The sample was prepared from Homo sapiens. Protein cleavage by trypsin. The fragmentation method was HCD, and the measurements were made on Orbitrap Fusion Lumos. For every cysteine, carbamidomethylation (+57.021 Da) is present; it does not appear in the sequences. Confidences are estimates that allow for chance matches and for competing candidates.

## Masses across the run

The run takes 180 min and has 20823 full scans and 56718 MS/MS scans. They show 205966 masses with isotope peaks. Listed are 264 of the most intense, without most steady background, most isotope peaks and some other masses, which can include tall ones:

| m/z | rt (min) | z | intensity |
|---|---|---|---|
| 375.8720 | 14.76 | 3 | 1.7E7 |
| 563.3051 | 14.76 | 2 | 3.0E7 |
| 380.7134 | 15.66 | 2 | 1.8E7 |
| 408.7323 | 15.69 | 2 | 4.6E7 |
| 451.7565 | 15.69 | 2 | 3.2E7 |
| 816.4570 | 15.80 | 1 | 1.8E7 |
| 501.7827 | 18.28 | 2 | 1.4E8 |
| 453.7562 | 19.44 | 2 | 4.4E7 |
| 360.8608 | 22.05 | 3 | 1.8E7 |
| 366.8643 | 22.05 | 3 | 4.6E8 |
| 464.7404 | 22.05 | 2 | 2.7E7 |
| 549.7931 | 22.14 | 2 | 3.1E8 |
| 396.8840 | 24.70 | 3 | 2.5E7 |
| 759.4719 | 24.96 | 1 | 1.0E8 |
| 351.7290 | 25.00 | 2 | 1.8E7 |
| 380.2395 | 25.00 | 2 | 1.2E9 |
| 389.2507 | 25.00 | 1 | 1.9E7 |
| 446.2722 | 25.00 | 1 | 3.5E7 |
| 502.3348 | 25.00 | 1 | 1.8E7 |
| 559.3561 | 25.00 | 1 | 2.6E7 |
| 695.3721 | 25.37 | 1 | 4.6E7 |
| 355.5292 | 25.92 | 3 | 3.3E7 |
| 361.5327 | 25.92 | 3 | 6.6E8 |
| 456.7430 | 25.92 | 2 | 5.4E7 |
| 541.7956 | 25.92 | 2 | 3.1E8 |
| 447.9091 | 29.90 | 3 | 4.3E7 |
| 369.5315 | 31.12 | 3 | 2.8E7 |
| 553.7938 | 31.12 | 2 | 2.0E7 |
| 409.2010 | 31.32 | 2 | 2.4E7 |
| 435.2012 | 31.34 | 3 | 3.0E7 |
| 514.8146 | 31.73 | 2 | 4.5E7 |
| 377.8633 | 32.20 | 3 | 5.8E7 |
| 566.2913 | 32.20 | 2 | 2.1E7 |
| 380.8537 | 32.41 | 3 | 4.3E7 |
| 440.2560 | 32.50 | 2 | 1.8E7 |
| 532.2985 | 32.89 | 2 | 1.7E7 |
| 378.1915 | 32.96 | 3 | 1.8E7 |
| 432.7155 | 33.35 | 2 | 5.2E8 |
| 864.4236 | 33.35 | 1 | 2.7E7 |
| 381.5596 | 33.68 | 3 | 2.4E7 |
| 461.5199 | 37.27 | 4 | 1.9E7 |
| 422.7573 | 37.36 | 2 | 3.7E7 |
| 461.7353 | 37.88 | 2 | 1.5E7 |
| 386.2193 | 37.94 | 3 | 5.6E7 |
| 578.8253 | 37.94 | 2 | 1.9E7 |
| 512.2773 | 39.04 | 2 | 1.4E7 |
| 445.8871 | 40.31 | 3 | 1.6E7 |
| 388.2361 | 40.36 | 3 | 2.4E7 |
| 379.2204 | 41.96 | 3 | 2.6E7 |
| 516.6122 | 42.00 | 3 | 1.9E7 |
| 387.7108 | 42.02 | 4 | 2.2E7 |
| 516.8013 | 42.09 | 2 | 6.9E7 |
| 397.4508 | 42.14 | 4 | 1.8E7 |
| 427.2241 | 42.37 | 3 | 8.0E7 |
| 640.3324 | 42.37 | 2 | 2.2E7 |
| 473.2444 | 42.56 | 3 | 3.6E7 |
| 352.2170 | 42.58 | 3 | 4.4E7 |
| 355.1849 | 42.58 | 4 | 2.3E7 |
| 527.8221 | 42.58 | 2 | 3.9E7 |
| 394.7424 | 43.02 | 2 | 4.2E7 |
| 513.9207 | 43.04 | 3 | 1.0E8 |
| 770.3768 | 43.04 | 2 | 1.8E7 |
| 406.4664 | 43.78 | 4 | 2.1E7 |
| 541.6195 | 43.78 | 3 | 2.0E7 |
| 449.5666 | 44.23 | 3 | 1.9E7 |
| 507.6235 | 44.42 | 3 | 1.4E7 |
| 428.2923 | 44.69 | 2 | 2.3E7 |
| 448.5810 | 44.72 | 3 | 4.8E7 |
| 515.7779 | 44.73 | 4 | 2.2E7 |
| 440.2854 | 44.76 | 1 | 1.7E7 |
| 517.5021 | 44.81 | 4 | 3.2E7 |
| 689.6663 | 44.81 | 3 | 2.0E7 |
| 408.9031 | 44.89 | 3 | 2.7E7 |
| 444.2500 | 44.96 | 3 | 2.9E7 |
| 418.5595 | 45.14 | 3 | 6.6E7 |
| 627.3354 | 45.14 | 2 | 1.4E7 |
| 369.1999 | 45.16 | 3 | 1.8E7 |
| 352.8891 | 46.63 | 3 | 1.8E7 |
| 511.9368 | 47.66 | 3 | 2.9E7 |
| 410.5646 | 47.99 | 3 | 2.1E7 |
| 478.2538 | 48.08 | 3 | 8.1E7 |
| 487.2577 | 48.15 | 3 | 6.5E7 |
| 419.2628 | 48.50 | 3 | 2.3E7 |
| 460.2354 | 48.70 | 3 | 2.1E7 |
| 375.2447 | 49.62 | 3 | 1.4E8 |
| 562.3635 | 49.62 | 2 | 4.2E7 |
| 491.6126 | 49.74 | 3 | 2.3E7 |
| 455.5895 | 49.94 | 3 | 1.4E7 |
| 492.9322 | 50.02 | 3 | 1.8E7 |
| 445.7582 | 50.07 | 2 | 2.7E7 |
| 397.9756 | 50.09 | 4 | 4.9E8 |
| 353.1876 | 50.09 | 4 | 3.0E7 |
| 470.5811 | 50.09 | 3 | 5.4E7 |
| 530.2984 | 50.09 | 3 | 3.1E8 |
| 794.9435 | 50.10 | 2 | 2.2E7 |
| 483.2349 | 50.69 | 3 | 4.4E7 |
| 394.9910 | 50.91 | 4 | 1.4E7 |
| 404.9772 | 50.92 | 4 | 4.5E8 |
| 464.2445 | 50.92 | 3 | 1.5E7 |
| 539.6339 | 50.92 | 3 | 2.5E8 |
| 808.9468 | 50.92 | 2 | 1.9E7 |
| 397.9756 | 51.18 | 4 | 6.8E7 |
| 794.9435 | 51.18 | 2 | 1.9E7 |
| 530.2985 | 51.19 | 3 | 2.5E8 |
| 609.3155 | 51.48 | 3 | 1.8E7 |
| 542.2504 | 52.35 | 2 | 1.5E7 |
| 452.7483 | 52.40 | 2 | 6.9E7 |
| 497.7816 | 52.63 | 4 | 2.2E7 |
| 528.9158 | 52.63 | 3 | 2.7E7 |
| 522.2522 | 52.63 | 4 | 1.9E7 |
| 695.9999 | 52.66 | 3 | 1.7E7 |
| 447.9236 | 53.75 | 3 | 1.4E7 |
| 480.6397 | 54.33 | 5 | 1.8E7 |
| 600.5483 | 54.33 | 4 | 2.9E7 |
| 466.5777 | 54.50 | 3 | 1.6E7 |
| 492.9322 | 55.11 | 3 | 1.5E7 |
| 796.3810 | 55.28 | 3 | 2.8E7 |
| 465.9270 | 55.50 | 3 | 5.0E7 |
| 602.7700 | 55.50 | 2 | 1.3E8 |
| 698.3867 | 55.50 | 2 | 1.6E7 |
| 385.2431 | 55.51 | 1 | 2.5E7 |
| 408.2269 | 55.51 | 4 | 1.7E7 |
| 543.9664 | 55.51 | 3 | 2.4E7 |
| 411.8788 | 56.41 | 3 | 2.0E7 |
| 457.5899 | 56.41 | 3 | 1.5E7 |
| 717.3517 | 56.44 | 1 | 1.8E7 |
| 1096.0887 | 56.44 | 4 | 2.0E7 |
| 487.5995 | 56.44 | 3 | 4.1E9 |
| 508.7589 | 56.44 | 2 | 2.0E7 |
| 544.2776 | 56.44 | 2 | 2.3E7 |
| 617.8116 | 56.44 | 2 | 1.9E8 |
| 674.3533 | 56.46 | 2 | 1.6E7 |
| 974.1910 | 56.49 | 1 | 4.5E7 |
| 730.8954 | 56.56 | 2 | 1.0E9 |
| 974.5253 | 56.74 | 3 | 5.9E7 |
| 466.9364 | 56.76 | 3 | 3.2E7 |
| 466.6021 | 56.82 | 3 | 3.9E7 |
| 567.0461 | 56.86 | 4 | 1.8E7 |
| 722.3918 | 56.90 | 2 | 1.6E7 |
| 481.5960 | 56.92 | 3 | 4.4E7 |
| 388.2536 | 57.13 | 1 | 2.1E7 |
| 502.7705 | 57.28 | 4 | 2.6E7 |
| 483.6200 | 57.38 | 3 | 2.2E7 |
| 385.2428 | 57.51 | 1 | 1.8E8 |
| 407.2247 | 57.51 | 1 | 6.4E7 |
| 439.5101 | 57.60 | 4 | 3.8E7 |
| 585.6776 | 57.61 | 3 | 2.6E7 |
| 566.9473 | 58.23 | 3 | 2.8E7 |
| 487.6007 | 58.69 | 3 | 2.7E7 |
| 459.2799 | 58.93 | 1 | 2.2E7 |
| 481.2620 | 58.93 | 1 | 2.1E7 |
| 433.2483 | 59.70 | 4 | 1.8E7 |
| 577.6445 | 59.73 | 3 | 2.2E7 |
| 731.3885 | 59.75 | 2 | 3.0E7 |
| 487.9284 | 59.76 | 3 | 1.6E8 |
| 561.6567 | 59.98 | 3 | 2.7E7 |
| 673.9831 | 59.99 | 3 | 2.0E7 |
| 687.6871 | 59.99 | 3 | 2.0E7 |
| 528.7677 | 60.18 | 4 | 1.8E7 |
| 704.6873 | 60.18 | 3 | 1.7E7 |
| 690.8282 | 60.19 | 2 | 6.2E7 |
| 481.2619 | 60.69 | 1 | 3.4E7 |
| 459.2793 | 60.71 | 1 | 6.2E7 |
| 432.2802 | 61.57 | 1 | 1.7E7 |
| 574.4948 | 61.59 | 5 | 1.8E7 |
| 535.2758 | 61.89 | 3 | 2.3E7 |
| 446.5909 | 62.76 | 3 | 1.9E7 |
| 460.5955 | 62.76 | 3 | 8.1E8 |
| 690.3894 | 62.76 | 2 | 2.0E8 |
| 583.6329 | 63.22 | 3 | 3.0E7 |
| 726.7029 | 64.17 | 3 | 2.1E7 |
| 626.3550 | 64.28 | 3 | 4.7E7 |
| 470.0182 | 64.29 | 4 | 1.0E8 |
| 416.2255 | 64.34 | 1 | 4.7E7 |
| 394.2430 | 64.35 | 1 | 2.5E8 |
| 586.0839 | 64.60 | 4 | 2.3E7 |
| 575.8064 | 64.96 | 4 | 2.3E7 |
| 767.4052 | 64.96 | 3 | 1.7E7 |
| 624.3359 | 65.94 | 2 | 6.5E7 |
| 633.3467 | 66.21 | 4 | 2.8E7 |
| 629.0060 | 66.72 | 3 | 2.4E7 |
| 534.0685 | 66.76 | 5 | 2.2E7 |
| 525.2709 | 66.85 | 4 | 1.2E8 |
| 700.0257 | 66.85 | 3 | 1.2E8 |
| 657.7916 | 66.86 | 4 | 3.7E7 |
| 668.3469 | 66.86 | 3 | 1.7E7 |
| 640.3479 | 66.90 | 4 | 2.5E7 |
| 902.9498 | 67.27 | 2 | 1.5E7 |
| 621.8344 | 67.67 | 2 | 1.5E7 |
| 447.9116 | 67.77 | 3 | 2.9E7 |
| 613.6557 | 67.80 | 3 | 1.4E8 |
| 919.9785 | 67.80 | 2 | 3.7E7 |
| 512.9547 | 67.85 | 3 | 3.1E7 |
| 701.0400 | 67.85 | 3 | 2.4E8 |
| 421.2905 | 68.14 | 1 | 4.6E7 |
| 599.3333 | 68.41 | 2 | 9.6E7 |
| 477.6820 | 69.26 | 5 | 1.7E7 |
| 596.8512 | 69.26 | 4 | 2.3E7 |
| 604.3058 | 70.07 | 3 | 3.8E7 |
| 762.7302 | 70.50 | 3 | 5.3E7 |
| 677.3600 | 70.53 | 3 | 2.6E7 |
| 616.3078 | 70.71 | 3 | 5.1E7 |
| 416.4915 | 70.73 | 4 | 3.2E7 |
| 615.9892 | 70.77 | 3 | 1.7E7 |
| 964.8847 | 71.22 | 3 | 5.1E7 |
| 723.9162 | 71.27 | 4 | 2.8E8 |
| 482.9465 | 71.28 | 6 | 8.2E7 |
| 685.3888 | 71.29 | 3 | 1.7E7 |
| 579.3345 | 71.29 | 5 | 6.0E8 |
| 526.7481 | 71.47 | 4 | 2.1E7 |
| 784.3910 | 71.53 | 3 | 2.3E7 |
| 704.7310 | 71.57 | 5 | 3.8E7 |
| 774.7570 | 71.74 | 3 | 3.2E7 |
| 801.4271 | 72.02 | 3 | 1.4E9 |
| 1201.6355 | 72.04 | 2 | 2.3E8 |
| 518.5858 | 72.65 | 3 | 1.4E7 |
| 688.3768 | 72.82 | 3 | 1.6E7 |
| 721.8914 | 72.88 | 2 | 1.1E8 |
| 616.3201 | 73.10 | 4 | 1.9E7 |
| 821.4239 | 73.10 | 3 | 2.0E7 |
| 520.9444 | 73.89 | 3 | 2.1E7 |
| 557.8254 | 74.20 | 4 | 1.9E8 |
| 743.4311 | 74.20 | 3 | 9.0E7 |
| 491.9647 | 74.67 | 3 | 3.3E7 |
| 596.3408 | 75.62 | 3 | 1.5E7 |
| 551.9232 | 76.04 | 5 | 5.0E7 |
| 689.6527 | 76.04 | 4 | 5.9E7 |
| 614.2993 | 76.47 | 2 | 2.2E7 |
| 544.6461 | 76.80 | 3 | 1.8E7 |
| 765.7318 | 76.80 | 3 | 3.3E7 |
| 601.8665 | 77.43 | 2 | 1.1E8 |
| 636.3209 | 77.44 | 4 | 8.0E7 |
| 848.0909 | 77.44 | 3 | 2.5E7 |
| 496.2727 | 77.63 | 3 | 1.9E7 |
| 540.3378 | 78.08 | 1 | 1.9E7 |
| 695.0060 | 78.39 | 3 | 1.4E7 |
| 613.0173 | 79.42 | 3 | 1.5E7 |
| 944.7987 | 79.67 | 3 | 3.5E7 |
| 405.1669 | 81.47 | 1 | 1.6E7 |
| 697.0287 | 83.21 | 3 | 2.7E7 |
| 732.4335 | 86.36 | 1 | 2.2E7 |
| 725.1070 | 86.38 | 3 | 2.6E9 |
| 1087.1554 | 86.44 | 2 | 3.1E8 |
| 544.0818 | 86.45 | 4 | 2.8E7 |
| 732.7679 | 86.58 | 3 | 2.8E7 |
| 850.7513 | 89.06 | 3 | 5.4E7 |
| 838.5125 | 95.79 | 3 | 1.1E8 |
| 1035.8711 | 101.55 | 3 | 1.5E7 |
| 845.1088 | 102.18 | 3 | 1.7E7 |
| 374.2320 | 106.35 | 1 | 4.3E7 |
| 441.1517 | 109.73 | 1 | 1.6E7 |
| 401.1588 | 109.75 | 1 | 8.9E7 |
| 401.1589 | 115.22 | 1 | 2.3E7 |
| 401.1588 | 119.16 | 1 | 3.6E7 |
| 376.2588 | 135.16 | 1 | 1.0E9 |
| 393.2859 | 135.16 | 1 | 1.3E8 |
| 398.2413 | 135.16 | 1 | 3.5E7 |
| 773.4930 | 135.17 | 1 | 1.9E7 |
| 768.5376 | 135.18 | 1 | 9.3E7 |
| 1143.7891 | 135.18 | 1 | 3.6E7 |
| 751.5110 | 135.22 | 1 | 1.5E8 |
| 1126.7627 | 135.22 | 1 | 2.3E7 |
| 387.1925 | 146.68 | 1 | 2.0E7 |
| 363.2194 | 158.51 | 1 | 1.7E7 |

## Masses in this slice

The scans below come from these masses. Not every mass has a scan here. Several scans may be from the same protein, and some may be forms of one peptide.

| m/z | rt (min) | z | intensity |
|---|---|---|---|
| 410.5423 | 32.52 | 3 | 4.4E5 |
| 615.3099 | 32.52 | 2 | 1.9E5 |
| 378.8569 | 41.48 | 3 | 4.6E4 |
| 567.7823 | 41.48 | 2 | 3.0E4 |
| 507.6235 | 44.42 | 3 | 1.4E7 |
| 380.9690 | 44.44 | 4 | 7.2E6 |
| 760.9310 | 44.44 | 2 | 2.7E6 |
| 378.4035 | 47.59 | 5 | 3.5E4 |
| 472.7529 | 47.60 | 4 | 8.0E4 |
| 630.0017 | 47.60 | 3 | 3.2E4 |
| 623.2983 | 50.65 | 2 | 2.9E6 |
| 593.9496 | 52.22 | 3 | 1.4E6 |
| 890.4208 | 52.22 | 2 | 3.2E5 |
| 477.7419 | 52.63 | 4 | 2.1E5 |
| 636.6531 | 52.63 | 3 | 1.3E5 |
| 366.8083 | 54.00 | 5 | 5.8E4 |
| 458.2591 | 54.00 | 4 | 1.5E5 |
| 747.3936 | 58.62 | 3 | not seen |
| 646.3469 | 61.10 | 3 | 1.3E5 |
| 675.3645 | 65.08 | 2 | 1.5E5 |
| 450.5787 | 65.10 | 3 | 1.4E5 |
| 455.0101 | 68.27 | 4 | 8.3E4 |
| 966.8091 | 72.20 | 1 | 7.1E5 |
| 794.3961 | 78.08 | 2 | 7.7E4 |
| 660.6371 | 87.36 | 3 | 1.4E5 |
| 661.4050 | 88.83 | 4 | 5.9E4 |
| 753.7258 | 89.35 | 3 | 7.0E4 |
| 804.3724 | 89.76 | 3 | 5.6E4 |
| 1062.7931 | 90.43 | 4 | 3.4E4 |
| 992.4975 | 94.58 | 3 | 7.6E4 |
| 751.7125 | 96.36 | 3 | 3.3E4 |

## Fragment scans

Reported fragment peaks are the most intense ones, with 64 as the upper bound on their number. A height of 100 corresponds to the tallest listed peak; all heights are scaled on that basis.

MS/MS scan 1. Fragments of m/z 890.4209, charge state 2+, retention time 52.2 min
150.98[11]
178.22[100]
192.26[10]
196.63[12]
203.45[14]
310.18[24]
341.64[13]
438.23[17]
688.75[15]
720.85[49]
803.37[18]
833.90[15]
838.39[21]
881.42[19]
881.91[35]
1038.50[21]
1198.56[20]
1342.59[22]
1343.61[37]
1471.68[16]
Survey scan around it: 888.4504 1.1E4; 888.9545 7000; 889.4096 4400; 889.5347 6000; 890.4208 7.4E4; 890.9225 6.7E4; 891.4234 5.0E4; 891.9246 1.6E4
Best hit: (-17.03)-QLDK(+114.04)CSIERDQYK
Match confidence: secure
Assignments: y10^2+ (720.85); parent-17^2+ (881.91); y2 (310.18); b10 (1342.59); y6 (838.39); y8 (1038.50); y9 (1198.56); parent-18^2+ (881.42); y3 (438.23)

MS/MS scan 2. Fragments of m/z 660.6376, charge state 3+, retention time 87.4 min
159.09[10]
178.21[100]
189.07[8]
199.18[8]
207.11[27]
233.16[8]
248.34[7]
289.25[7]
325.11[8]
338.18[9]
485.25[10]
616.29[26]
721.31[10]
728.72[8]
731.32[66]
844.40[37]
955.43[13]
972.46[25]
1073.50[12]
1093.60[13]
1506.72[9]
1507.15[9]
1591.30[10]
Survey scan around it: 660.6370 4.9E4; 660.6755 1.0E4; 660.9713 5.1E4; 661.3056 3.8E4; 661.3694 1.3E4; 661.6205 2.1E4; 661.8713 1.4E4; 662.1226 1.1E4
Best hit: SFK(+114.04)DEWTQLDMFYR
Match confidence: secure
Assignments: y5 (731.32); y6 (844.40); a2 (207.11); y4 (616.29); y7 (972.46); y7-17 (955.43); y8 (1073.50); b5 (721.31); imm W (159.09); y3 (485.25); y2 (338.18)

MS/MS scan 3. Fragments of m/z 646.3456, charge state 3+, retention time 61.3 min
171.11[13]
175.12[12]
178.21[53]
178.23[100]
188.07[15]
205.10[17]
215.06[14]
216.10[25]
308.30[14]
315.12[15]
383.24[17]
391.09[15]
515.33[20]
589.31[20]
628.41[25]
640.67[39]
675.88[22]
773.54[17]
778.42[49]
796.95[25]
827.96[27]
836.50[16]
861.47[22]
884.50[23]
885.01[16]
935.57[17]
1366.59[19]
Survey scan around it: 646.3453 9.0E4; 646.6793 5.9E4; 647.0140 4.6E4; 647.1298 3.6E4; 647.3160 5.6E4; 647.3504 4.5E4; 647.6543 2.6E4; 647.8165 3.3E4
Best hit: NTEK(+114.04)ENATVAHLVGALR
Match confidence: secure
Assignments: parent-17^3+ (640.67); y6 (628.41); b2 (216.10); y14^2+ (796.95); y13^2+ (675.88); y15^2+ (861.47); y5 (515.33); y7^2+ (383.24); y9 (935.57); y8 (836.50); y1 (175.12)

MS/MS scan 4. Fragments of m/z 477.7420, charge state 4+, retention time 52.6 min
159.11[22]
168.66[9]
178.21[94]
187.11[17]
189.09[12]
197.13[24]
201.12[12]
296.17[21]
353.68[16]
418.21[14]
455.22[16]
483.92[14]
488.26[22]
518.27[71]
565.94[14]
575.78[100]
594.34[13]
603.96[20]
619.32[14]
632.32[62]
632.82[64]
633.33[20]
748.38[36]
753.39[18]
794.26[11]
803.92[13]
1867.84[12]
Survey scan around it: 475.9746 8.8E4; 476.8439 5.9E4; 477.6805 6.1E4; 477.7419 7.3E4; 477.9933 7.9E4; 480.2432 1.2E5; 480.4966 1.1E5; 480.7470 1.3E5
Best hit: VSDTK(+114.04)IDSIEDRYPR
Match confidence: secure
Assignments: y9^2+ (575.78); y8^2+ (518.27); y10^2+ isotope (632.82); y10^2+ (632.32); a2 (159.11); y4^2+ (296.17); y11^2+ (753.39); b2 (187.11); y5^2+ (353.68); y6^2+ (418.21); y12^2+ (803.92); int. SI (201.12)

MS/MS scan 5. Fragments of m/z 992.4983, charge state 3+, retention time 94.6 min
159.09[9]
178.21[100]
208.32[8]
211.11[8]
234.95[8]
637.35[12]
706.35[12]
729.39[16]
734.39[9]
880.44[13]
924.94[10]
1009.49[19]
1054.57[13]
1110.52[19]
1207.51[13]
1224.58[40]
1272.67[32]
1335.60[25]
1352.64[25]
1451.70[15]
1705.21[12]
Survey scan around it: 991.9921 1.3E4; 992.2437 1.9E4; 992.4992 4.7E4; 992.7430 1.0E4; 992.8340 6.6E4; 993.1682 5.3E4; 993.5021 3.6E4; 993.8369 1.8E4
Best hit: TNSK(+114.04)LAPEVLEDLVQNTEFSEQELK
Match confidence: probable
Assignments: y10 (1224.58); y11 (1352.64); y11-17 (1335.60); y9 (1110.52); y8 (1009.49); b6 (729.39); y12 (1451.70); b9 (1054.57); y7 (880.44); b12^2+ (706.35)

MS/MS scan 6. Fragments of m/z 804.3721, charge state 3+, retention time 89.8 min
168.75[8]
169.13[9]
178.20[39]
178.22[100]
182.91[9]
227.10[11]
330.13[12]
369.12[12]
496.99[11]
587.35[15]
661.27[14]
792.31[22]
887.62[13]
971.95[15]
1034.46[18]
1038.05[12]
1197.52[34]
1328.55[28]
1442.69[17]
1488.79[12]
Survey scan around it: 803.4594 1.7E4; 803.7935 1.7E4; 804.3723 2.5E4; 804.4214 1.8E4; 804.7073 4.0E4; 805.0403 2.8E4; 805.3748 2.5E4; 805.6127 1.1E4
Best hit: EGSPVLLNCLMYK(+114.04)MCYYR
Match confidence: probable
Assignments: y7 (1197.52); y8 (1328.55); y5 (792.31); y6 (1034.46); y4 (661.27)

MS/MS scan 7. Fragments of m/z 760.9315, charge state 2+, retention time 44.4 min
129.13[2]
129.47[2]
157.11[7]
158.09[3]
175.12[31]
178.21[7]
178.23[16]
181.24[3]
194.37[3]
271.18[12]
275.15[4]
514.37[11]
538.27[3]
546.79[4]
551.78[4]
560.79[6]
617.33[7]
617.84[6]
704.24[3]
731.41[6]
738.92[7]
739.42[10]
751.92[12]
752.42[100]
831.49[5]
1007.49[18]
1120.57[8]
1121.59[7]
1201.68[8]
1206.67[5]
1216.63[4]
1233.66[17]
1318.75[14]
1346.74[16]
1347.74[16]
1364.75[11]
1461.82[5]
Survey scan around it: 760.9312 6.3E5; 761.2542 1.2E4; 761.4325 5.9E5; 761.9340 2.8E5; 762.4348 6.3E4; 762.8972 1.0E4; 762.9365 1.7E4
Best hit: RYQK(+114.04)STELLIR
Match confidence: secure
Assignments: parent-17^2+ (752.42); y1 (175.12); b7 (1007.49); b9 (1233.66); y10-17 (1347.74); b10 (1346.74); a10 (1318.75); y2-17 (271.18); parent-18^2+ (751.92); y10 (1364.75); y4 (514.37); b8 (1120.57); y9 (1201.68); b9^2+ (617.33); y1-18 (157.11); b8^2+ (560.79); y7 (831.49); b9-17 (1216.63); b8-18^2+ (551.78); y1-17 (158.09)

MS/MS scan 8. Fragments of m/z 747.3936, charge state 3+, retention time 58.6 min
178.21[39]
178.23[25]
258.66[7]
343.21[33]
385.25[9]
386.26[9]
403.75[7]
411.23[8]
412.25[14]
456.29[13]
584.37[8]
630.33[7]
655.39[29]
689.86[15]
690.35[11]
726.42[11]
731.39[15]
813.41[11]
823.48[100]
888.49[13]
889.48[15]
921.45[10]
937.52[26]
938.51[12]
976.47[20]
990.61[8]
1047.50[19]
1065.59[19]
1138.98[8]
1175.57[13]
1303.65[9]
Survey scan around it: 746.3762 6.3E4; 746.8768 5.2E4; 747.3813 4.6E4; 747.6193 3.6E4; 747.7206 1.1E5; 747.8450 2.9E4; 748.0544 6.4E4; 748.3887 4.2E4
Best hit: unassigned

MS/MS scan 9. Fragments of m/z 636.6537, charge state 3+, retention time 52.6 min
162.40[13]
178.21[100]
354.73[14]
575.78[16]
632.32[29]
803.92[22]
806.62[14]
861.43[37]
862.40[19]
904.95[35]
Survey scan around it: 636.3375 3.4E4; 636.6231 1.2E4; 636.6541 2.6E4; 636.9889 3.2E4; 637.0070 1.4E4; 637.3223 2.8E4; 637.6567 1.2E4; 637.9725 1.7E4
The same neutral mass as scan 4, in a different charge state and at about the same time. The peaks in common include that scan's y9^2+, y10^2+ and y12^2+.
Best hit: VSDTK(+114.04)IDSIEDRYPR
Match confidence: probable
Assignments: y13^2+ (861.43); y14^2+ (904.95); y10^2+ (632.32); y12^2+ (803.92); y9^2+ (575.78)

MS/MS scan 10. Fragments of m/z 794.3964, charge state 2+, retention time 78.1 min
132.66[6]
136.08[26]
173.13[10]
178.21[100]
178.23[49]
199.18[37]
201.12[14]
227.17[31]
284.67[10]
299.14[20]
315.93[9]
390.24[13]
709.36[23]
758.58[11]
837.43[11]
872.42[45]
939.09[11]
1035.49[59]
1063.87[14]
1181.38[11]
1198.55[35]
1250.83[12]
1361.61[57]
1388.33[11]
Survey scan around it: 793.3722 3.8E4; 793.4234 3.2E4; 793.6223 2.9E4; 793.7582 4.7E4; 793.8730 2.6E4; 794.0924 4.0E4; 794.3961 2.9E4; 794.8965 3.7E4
Best hit: no confident match

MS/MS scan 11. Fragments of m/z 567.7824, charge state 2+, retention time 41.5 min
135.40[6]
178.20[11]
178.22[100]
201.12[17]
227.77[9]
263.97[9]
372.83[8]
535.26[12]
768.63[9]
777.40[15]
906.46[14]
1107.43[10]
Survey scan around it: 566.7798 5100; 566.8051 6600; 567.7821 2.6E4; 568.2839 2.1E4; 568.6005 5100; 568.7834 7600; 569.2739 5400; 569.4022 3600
Best hit: DIEK(+114.04)SICR
Match confidence: probable
Assignments: a2 (201.12); y5 (777.40); y6 (906.46); y4 (535.26)

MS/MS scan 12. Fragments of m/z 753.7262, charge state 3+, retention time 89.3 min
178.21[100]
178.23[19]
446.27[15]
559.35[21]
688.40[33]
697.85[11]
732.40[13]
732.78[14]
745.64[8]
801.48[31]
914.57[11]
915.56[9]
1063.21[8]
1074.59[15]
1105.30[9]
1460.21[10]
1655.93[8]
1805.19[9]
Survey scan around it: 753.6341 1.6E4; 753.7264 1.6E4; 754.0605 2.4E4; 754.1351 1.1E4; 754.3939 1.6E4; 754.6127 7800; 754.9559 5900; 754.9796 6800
Best hit: EAIK(+114.04)GVGTDEACLIEILASR
Match confidence: probable
Assignments: y6 (688.40); y7 (801.48); y5 (559.35); y9 (1074.59); y4 (446.27); y8 (914.57)

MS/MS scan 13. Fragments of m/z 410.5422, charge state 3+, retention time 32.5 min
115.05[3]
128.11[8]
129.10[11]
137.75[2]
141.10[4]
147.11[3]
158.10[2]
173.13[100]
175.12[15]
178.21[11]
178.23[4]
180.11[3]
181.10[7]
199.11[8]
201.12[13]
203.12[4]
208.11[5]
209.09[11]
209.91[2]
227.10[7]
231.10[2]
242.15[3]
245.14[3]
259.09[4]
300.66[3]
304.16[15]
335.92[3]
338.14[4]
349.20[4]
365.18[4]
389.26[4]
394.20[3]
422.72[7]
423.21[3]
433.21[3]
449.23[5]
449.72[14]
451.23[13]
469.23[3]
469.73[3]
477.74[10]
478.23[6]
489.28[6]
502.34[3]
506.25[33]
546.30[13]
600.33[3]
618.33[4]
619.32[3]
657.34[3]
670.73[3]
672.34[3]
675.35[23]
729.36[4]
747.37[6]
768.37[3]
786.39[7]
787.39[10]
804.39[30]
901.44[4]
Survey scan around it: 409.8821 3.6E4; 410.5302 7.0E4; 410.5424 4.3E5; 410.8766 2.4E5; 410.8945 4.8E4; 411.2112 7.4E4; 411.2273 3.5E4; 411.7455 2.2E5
Best hit: SIQPEEK(+114.04)ER
Match confidence: secure
Assignments: a2 (173.13); y7-18^2+ (506.25); y5 (804.39); y4 (675.35); y1 (175.12); y2 (304.16); b2 (201.12); y3 (546.30); y6^2+ (451.23); int. PE-18 (209.09); int. PE-28 (199.11); int. PE (227.10); y5-18 (786.39); y6 (901.44); int. EE (259.09); y4-18 (657.34); int. IQ (242.15)

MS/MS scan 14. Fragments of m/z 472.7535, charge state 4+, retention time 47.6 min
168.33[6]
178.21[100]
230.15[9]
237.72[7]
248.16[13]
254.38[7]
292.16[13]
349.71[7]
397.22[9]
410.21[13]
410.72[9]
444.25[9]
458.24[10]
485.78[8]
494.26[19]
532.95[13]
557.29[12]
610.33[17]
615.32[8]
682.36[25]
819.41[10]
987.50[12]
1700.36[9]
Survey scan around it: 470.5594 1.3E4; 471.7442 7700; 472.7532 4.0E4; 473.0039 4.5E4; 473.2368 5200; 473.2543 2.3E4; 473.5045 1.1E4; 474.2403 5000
Best hit: YKPGK(+114.04)GGVPAHMFGVTK
Match confidence: probable
Other contenders: YK(+114.04)PGKGGVPAHMFGVTK - outside chance
Too few site-determining ions to place the modification firmly.
Assignments (top candidate): y6 (682.36); y9^2+ (494.26); int. PGK(+114.04)GGV (610.33); y7^2+ (410.21); b2 (292.16); y2 (248.16); y15^3+ (532.95); y9 (987.50); y7 (819.41); y2-18 (230.15)

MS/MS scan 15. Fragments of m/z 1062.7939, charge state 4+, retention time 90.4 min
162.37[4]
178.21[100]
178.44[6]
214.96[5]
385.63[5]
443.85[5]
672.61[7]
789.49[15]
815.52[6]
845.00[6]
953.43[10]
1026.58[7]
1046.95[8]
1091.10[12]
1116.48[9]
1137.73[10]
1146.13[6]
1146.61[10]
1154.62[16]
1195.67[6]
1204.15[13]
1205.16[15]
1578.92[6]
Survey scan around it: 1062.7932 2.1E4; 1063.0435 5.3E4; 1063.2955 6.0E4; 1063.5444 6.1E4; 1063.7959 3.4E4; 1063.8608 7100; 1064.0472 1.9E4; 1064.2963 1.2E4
Best hit: YYPTAEEVYGPEVETIVQEEDTQPLTEPIIKPVK(+114.04)TK
Match confidence: uncertain
Other contenders: YYPTAEEVYGPEVETIVQEEDTQPLTEPIIK(+114.04)PVKTK - outside chance
Too few site-determining ions to place the modification firmly.
Assignments (top candidate): y19^2+ (1154.62); y13^2+ (789.49); y20^2+ (1204.15); y9 (1137.73); b8 (953.43); b9 (1116.48); y14-17^2+ (845.00)

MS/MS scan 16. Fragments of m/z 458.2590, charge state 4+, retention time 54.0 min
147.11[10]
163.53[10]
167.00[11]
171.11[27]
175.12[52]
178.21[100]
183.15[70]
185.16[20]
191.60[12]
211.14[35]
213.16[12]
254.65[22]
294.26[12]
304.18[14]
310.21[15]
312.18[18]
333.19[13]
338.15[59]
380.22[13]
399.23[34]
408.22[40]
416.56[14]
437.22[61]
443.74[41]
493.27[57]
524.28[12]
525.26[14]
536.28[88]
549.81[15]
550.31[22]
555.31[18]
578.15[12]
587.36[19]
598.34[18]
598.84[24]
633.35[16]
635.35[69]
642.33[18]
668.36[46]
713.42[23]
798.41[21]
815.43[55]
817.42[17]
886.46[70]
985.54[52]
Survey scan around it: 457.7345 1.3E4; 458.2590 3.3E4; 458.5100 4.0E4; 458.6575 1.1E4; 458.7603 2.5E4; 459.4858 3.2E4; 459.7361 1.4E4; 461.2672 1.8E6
Best hit: AEHVVVPIVAFNK(+114.04)HR
Match confidence: secure
Assignments: b5 (536.28); y6 (886.46); int. PI-28 (183.15); b6 (635.35); b4 (437.22); b3 (338.15); y7^2+ (493.27); y5 (815.43); y1 (175.12); y7 (985.54); y4 (668.36); y6^2+ (443.74); y5^2+ (408.22); int. PI (211.14); y9^3+ (399.23); int. VA (171.11); y9^2+ isotope (598.84); y5-17 (798.41); int. IV-28 (185.16); y2 (312.18); y9^2+ (598.34); int. VPI (310.21); y8^2+ (549.81); int. IV (213.16)

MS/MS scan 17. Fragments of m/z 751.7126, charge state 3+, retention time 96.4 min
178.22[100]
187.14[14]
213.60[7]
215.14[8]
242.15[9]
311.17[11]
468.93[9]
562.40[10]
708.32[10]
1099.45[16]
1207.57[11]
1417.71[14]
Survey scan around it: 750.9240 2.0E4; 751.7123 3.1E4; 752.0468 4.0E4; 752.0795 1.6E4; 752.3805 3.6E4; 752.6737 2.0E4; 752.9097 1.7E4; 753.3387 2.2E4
Best hit: LTITALGEK(+114.04)LNDYWNEMK
Match confidence: uncertain
Assignments: y8 (1099.45); a2 (187.14); b2 (215.14)

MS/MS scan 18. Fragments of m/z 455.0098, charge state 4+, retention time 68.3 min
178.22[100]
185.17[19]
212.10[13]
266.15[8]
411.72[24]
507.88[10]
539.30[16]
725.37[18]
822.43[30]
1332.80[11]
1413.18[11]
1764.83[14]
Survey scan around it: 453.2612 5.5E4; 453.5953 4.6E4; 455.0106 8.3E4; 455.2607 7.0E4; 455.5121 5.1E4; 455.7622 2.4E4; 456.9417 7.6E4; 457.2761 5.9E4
Best hit: LVAEK(+114.04)LNIPWNHIR
Match confidence: uncertain
Assignments: y6 (822.43); y6^2+ (411.72); a2 (185.17); y5 (725.37); y4 (539.30)

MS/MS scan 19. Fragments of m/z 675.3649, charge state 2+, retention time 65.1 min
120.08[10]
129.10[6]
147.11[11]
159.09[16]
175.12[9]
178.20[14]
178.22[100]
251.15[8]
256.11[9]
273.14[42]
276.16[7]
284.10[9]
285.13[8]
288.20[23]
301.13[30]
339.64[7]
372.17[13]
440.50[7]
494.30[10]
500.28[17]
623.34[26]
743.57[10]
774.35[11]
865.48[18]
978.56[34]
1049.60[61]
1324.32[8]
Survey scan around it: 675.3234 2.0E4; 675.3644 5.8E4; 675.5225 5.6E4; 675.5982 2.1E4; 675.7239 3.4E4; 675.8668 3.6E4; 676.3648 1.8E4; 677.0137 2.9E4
Best hit: NWALK(+114.04)ESFIK
Match confidence: secure
Assignments: y8 (1049.60); a2 (273.14); y7 (978.56); b2 (301.13); y5 (623.34); y6 (865.48); imm W (159.09); b3 (372.17); y1 (147.11); y4 (494.30); imm F (120.08); b2-17 (284.10); y1-18 (129.10)

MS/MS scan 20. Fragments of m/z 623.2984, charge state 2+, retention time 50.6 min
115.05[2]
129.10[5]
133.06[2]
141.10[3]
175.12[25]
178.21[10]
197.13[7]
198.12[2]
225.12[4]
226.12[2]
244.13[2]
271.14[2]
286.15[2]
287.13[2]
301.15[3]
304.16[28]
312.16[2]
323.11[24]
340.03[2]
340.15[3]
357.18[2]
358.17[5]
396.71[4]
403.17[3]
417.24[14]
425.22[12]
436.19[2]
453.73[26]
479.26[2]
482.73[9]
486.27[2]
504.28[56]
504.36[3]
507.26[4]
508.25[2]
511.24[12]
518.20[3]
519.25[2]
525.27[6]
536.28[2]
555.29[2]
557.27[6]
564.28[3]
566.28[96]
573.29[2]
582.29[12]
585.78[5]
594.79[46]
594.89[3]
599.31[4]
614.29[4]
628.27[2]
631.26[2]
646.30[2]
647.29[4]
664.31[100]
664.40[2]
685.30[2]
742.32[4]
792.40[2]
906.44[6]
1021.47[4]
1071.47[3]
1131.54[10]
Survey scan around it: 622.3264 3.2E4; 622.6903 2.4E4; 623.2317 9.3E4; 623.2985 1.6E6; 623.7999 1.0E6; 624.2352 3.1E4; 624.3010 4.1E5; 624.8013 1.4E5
Best hit: (-17.03)-QLDK(+114.04)CSIER
Match confidence: secure
Assignments: y5 (664.31); y4 (504.28); y2 (304.16); y6^2+ (453.73); y1 (175.12); y3 (417.24); y7^2+ (511.24); b4 (582.29); a2 (197.13); y6 (906.44); y7 (1021.47); y5-17 (647.29); b5 (742.32); b2 (225.12); parent-18^2+ (614.29); int. DK(+114.04)C (518.20); b3 (340.15); b4-18 (564.28); int. K(+114.04)C (403.17); b8 (1071.47); y2-17 (287.13); y5-18 (646.30); y4-17^2+ (244.13); y2-18 (286.15); y4-18 (486.27)

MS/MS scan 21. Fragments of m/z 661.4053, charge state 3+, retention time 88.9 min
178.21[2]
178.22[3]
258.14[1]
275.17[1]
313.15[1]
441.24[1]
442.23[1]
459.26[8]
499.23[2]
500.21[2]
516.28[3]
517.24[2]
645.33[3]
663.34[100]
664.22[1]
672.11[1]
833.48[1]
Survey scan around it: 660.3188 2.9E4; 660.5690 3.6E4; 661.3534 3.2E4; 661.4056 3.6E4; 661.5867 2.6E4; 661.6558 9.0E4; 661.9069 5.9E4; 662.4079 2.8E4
Best hit: VVLAKQEITRLLETLQK
Match confidence: outside chance
Assignments: y2 (275.17); y2-17 (258.14)

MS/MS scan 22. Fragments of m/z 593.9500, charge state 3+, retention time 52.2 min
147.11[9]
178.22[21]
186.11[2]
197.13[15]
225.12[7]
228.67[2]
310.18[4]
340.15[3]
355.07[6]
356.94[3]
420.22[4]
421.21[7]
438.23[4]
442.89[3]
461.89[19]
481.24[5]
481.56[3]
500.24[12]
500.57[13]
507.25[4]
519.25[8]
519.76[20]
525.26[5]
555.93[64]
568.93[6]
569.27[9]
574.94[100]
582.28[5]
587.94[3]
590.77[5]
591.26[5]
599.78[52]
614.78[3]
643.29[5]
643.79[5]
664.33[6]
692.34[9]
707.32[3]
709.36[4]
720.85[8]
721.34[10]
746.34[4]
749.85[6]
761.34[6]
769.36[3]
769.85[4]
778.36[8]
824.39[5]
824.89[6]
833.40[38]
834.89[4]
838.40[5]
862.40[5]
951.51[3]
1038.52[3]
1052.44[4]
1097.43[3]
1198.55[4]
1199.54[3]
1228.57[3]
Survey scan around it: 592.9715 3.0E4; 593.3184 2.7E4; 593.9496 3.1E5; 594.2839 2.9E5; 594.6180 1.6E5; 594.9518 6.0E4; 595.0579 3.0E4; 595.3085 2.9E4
Same neutral mass as scan 1, at another charge and at about the same time. Shared peaks include scan 1's y2, y3, y6, y8, y9 and y10^2+.
Best hit: (-17.03)-QLDK(+114.04)CSIERDQYK
Match confidence: secure
Assignments: y9^2+ (599.78); y8^2+ (519.76); a2 (197.13); y5-17 (692.34); y1 (147.11); y11^2+ (778.36); y10^2+ (720.85); b2 (225.12); y3-17 (421.21); y6 (838.40); b4 (582.28); y9-18^2+ (590.77); y9-17^2+ (591.26); y12^2+ (834.89); y3 (438.23); y2 (310.18); y11-17^2+ (769.85); y9 (1198.55); y5 (709.36); y11-18^2+ (769.36); y7 (951.51); parent-18^3+ (587.94); y8 (1038.52); b3 (340.15)

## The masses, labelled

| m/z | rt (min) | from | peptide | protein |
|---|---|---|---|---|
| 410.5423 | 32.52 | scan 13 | SIQPEEK(+114.04)ER | AASDHPPT |
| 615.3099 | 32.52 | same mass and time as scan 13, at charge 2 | SIQPEEK(+114.04)ER | AASDHPPT |
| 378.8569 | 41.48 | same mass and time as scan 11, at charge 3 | DIEK(+114.04)SICR | ANXA11 |
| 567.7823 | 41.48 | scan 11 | DIEK(+114.04)SICR | ANXA11 |
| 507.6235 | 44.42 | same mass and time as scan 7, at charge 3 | RYQK(+114.04)STELLIR | H3C15 (or a close relative) |
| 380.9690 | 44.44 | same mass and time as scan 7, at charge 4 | RYQK(+114.04)STELLIR | H3C15 (or a close relative) |
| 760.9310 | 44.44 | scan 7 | RYQK(+114.04)STELLIR | H3C15 (or a close relative) |
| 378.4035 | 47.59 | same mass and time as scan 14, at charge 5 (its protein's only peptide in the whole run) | YKPGK(+114.04)GGVPAHMFGVTK (site uncertain) | ECD (rests on one peptide) |
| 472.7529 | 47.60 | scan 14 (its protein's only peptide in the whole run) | YKPGK(+114.04)GGVPAHMFGVTK (site uncertain) | ECD (rests on one peptide) |
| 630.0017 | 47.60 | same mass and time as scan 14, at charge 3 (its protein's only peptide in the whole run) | YKPGK(+114.04)GGVPAHMFGVTK (site uncertain) | ECD (rests on one peptide) |
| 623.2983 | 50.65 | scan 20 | (-17.03)-QLDK(+114.04)CSIER | MORC3 |
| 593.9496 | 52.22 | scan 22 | (-17.03)-QLDK(+114.04)CSIERDQYK | MORC3 |
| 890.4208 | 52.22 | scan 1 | (-17.03)-QLDK(+114.04)CSIERDQYK | MORC3 |
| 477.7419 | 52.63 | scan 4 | VSDTK(+114.04)IDSIEDRYPR | FADD |
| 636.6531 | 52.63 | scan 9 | VSDTK(+114.04)IDSIEDRYPR | FADD |
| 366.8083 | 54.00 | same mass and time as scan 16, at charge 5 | AEHVVVPIVAFNK(+114.04)HR | MORC3 |
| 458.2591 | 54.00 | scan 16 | AEHVVVPIVAFNK(+114.04)HR | MORC3 |
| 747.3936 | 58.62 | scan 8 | no label | - |
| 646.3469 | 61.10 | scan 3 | NTEK(+114.04)ENATVAHLVGALR | FADD |
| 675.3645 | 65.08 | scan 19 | NWALK(+114.04)ESFIK | AASDHPPT |
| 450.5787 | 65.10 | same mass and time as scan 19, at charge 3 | NWALK(+114.04)ESFIK | AASDHPPT |
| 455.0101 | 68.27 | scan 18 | LVAEK(+114.04)LNIPWNHIR (uncertain) | AASDHPPT, if the peptide is right |
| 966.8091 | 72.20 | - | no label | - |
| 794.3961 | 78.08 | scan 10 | no label | - |
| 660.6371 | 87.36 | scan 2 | SFK(+114.04)DEWTQLDMFYR | AASDHPPT |
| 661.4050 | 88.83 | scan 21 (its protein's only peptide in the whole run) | VVLAKQEITRLLETLQK (only a guess) | TRIM23, if the peptide is right (rests on one peptide) |
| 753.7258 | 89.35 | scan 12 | EAIK(+114.04)GVGTDEACLIEILASR | ANXA11 |
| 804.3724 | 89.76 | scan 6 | EGSPVLLNCLMYK(+114.04)MCYYR | STT3A |
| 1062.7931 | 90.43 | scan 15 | YYPTAEEVYGPEVETIVQEEDTQPLTEPIIKPVK(+114.04)TK (only a guess) | EFTUD2, if the peptide is right |
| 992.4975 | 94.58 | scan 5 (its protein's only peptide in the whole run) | TNSK(+114.04)LAPEVLEDLVQNTEFSEQELK | HPCAL4 (rests on one peptide) |
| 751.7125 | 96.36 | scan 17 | LTITALGEK(+114.04)LNDYWNEMK (uncertain) | MORC3, if the peptide is right |

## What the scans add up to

- Scans 1, 16, 20 and 22: 3 peptides of MORC family CW-type zinc finger protein 3 (MORC3, Q14149). These scans cover residues 140-154 and 822-834 of its 939 residues. Scan 17 may belong here too.
- Scans 2, 13 and 19: 3 peptides of L-aminoadipate-semialdehyde dehydrogenase-phosphopantetheinyl transferase (AASDHPPT, Q9NRN7). These scans cover residues 39-47 and 162-185 of its 309 residues. Scan 18 may belong here too.
- Scans 3, 4 and 9: 2 peptides of FAS-associated death domain protein (FADD, Q13158). These scans cover residues 121-135 and 150-166 of its 208 residues.
- Scans 11 and 12: 2 peptides of Annexin A11 (ANXA11, P50995). These scans cover residues 283-302 and 405-412 of its 505 residues.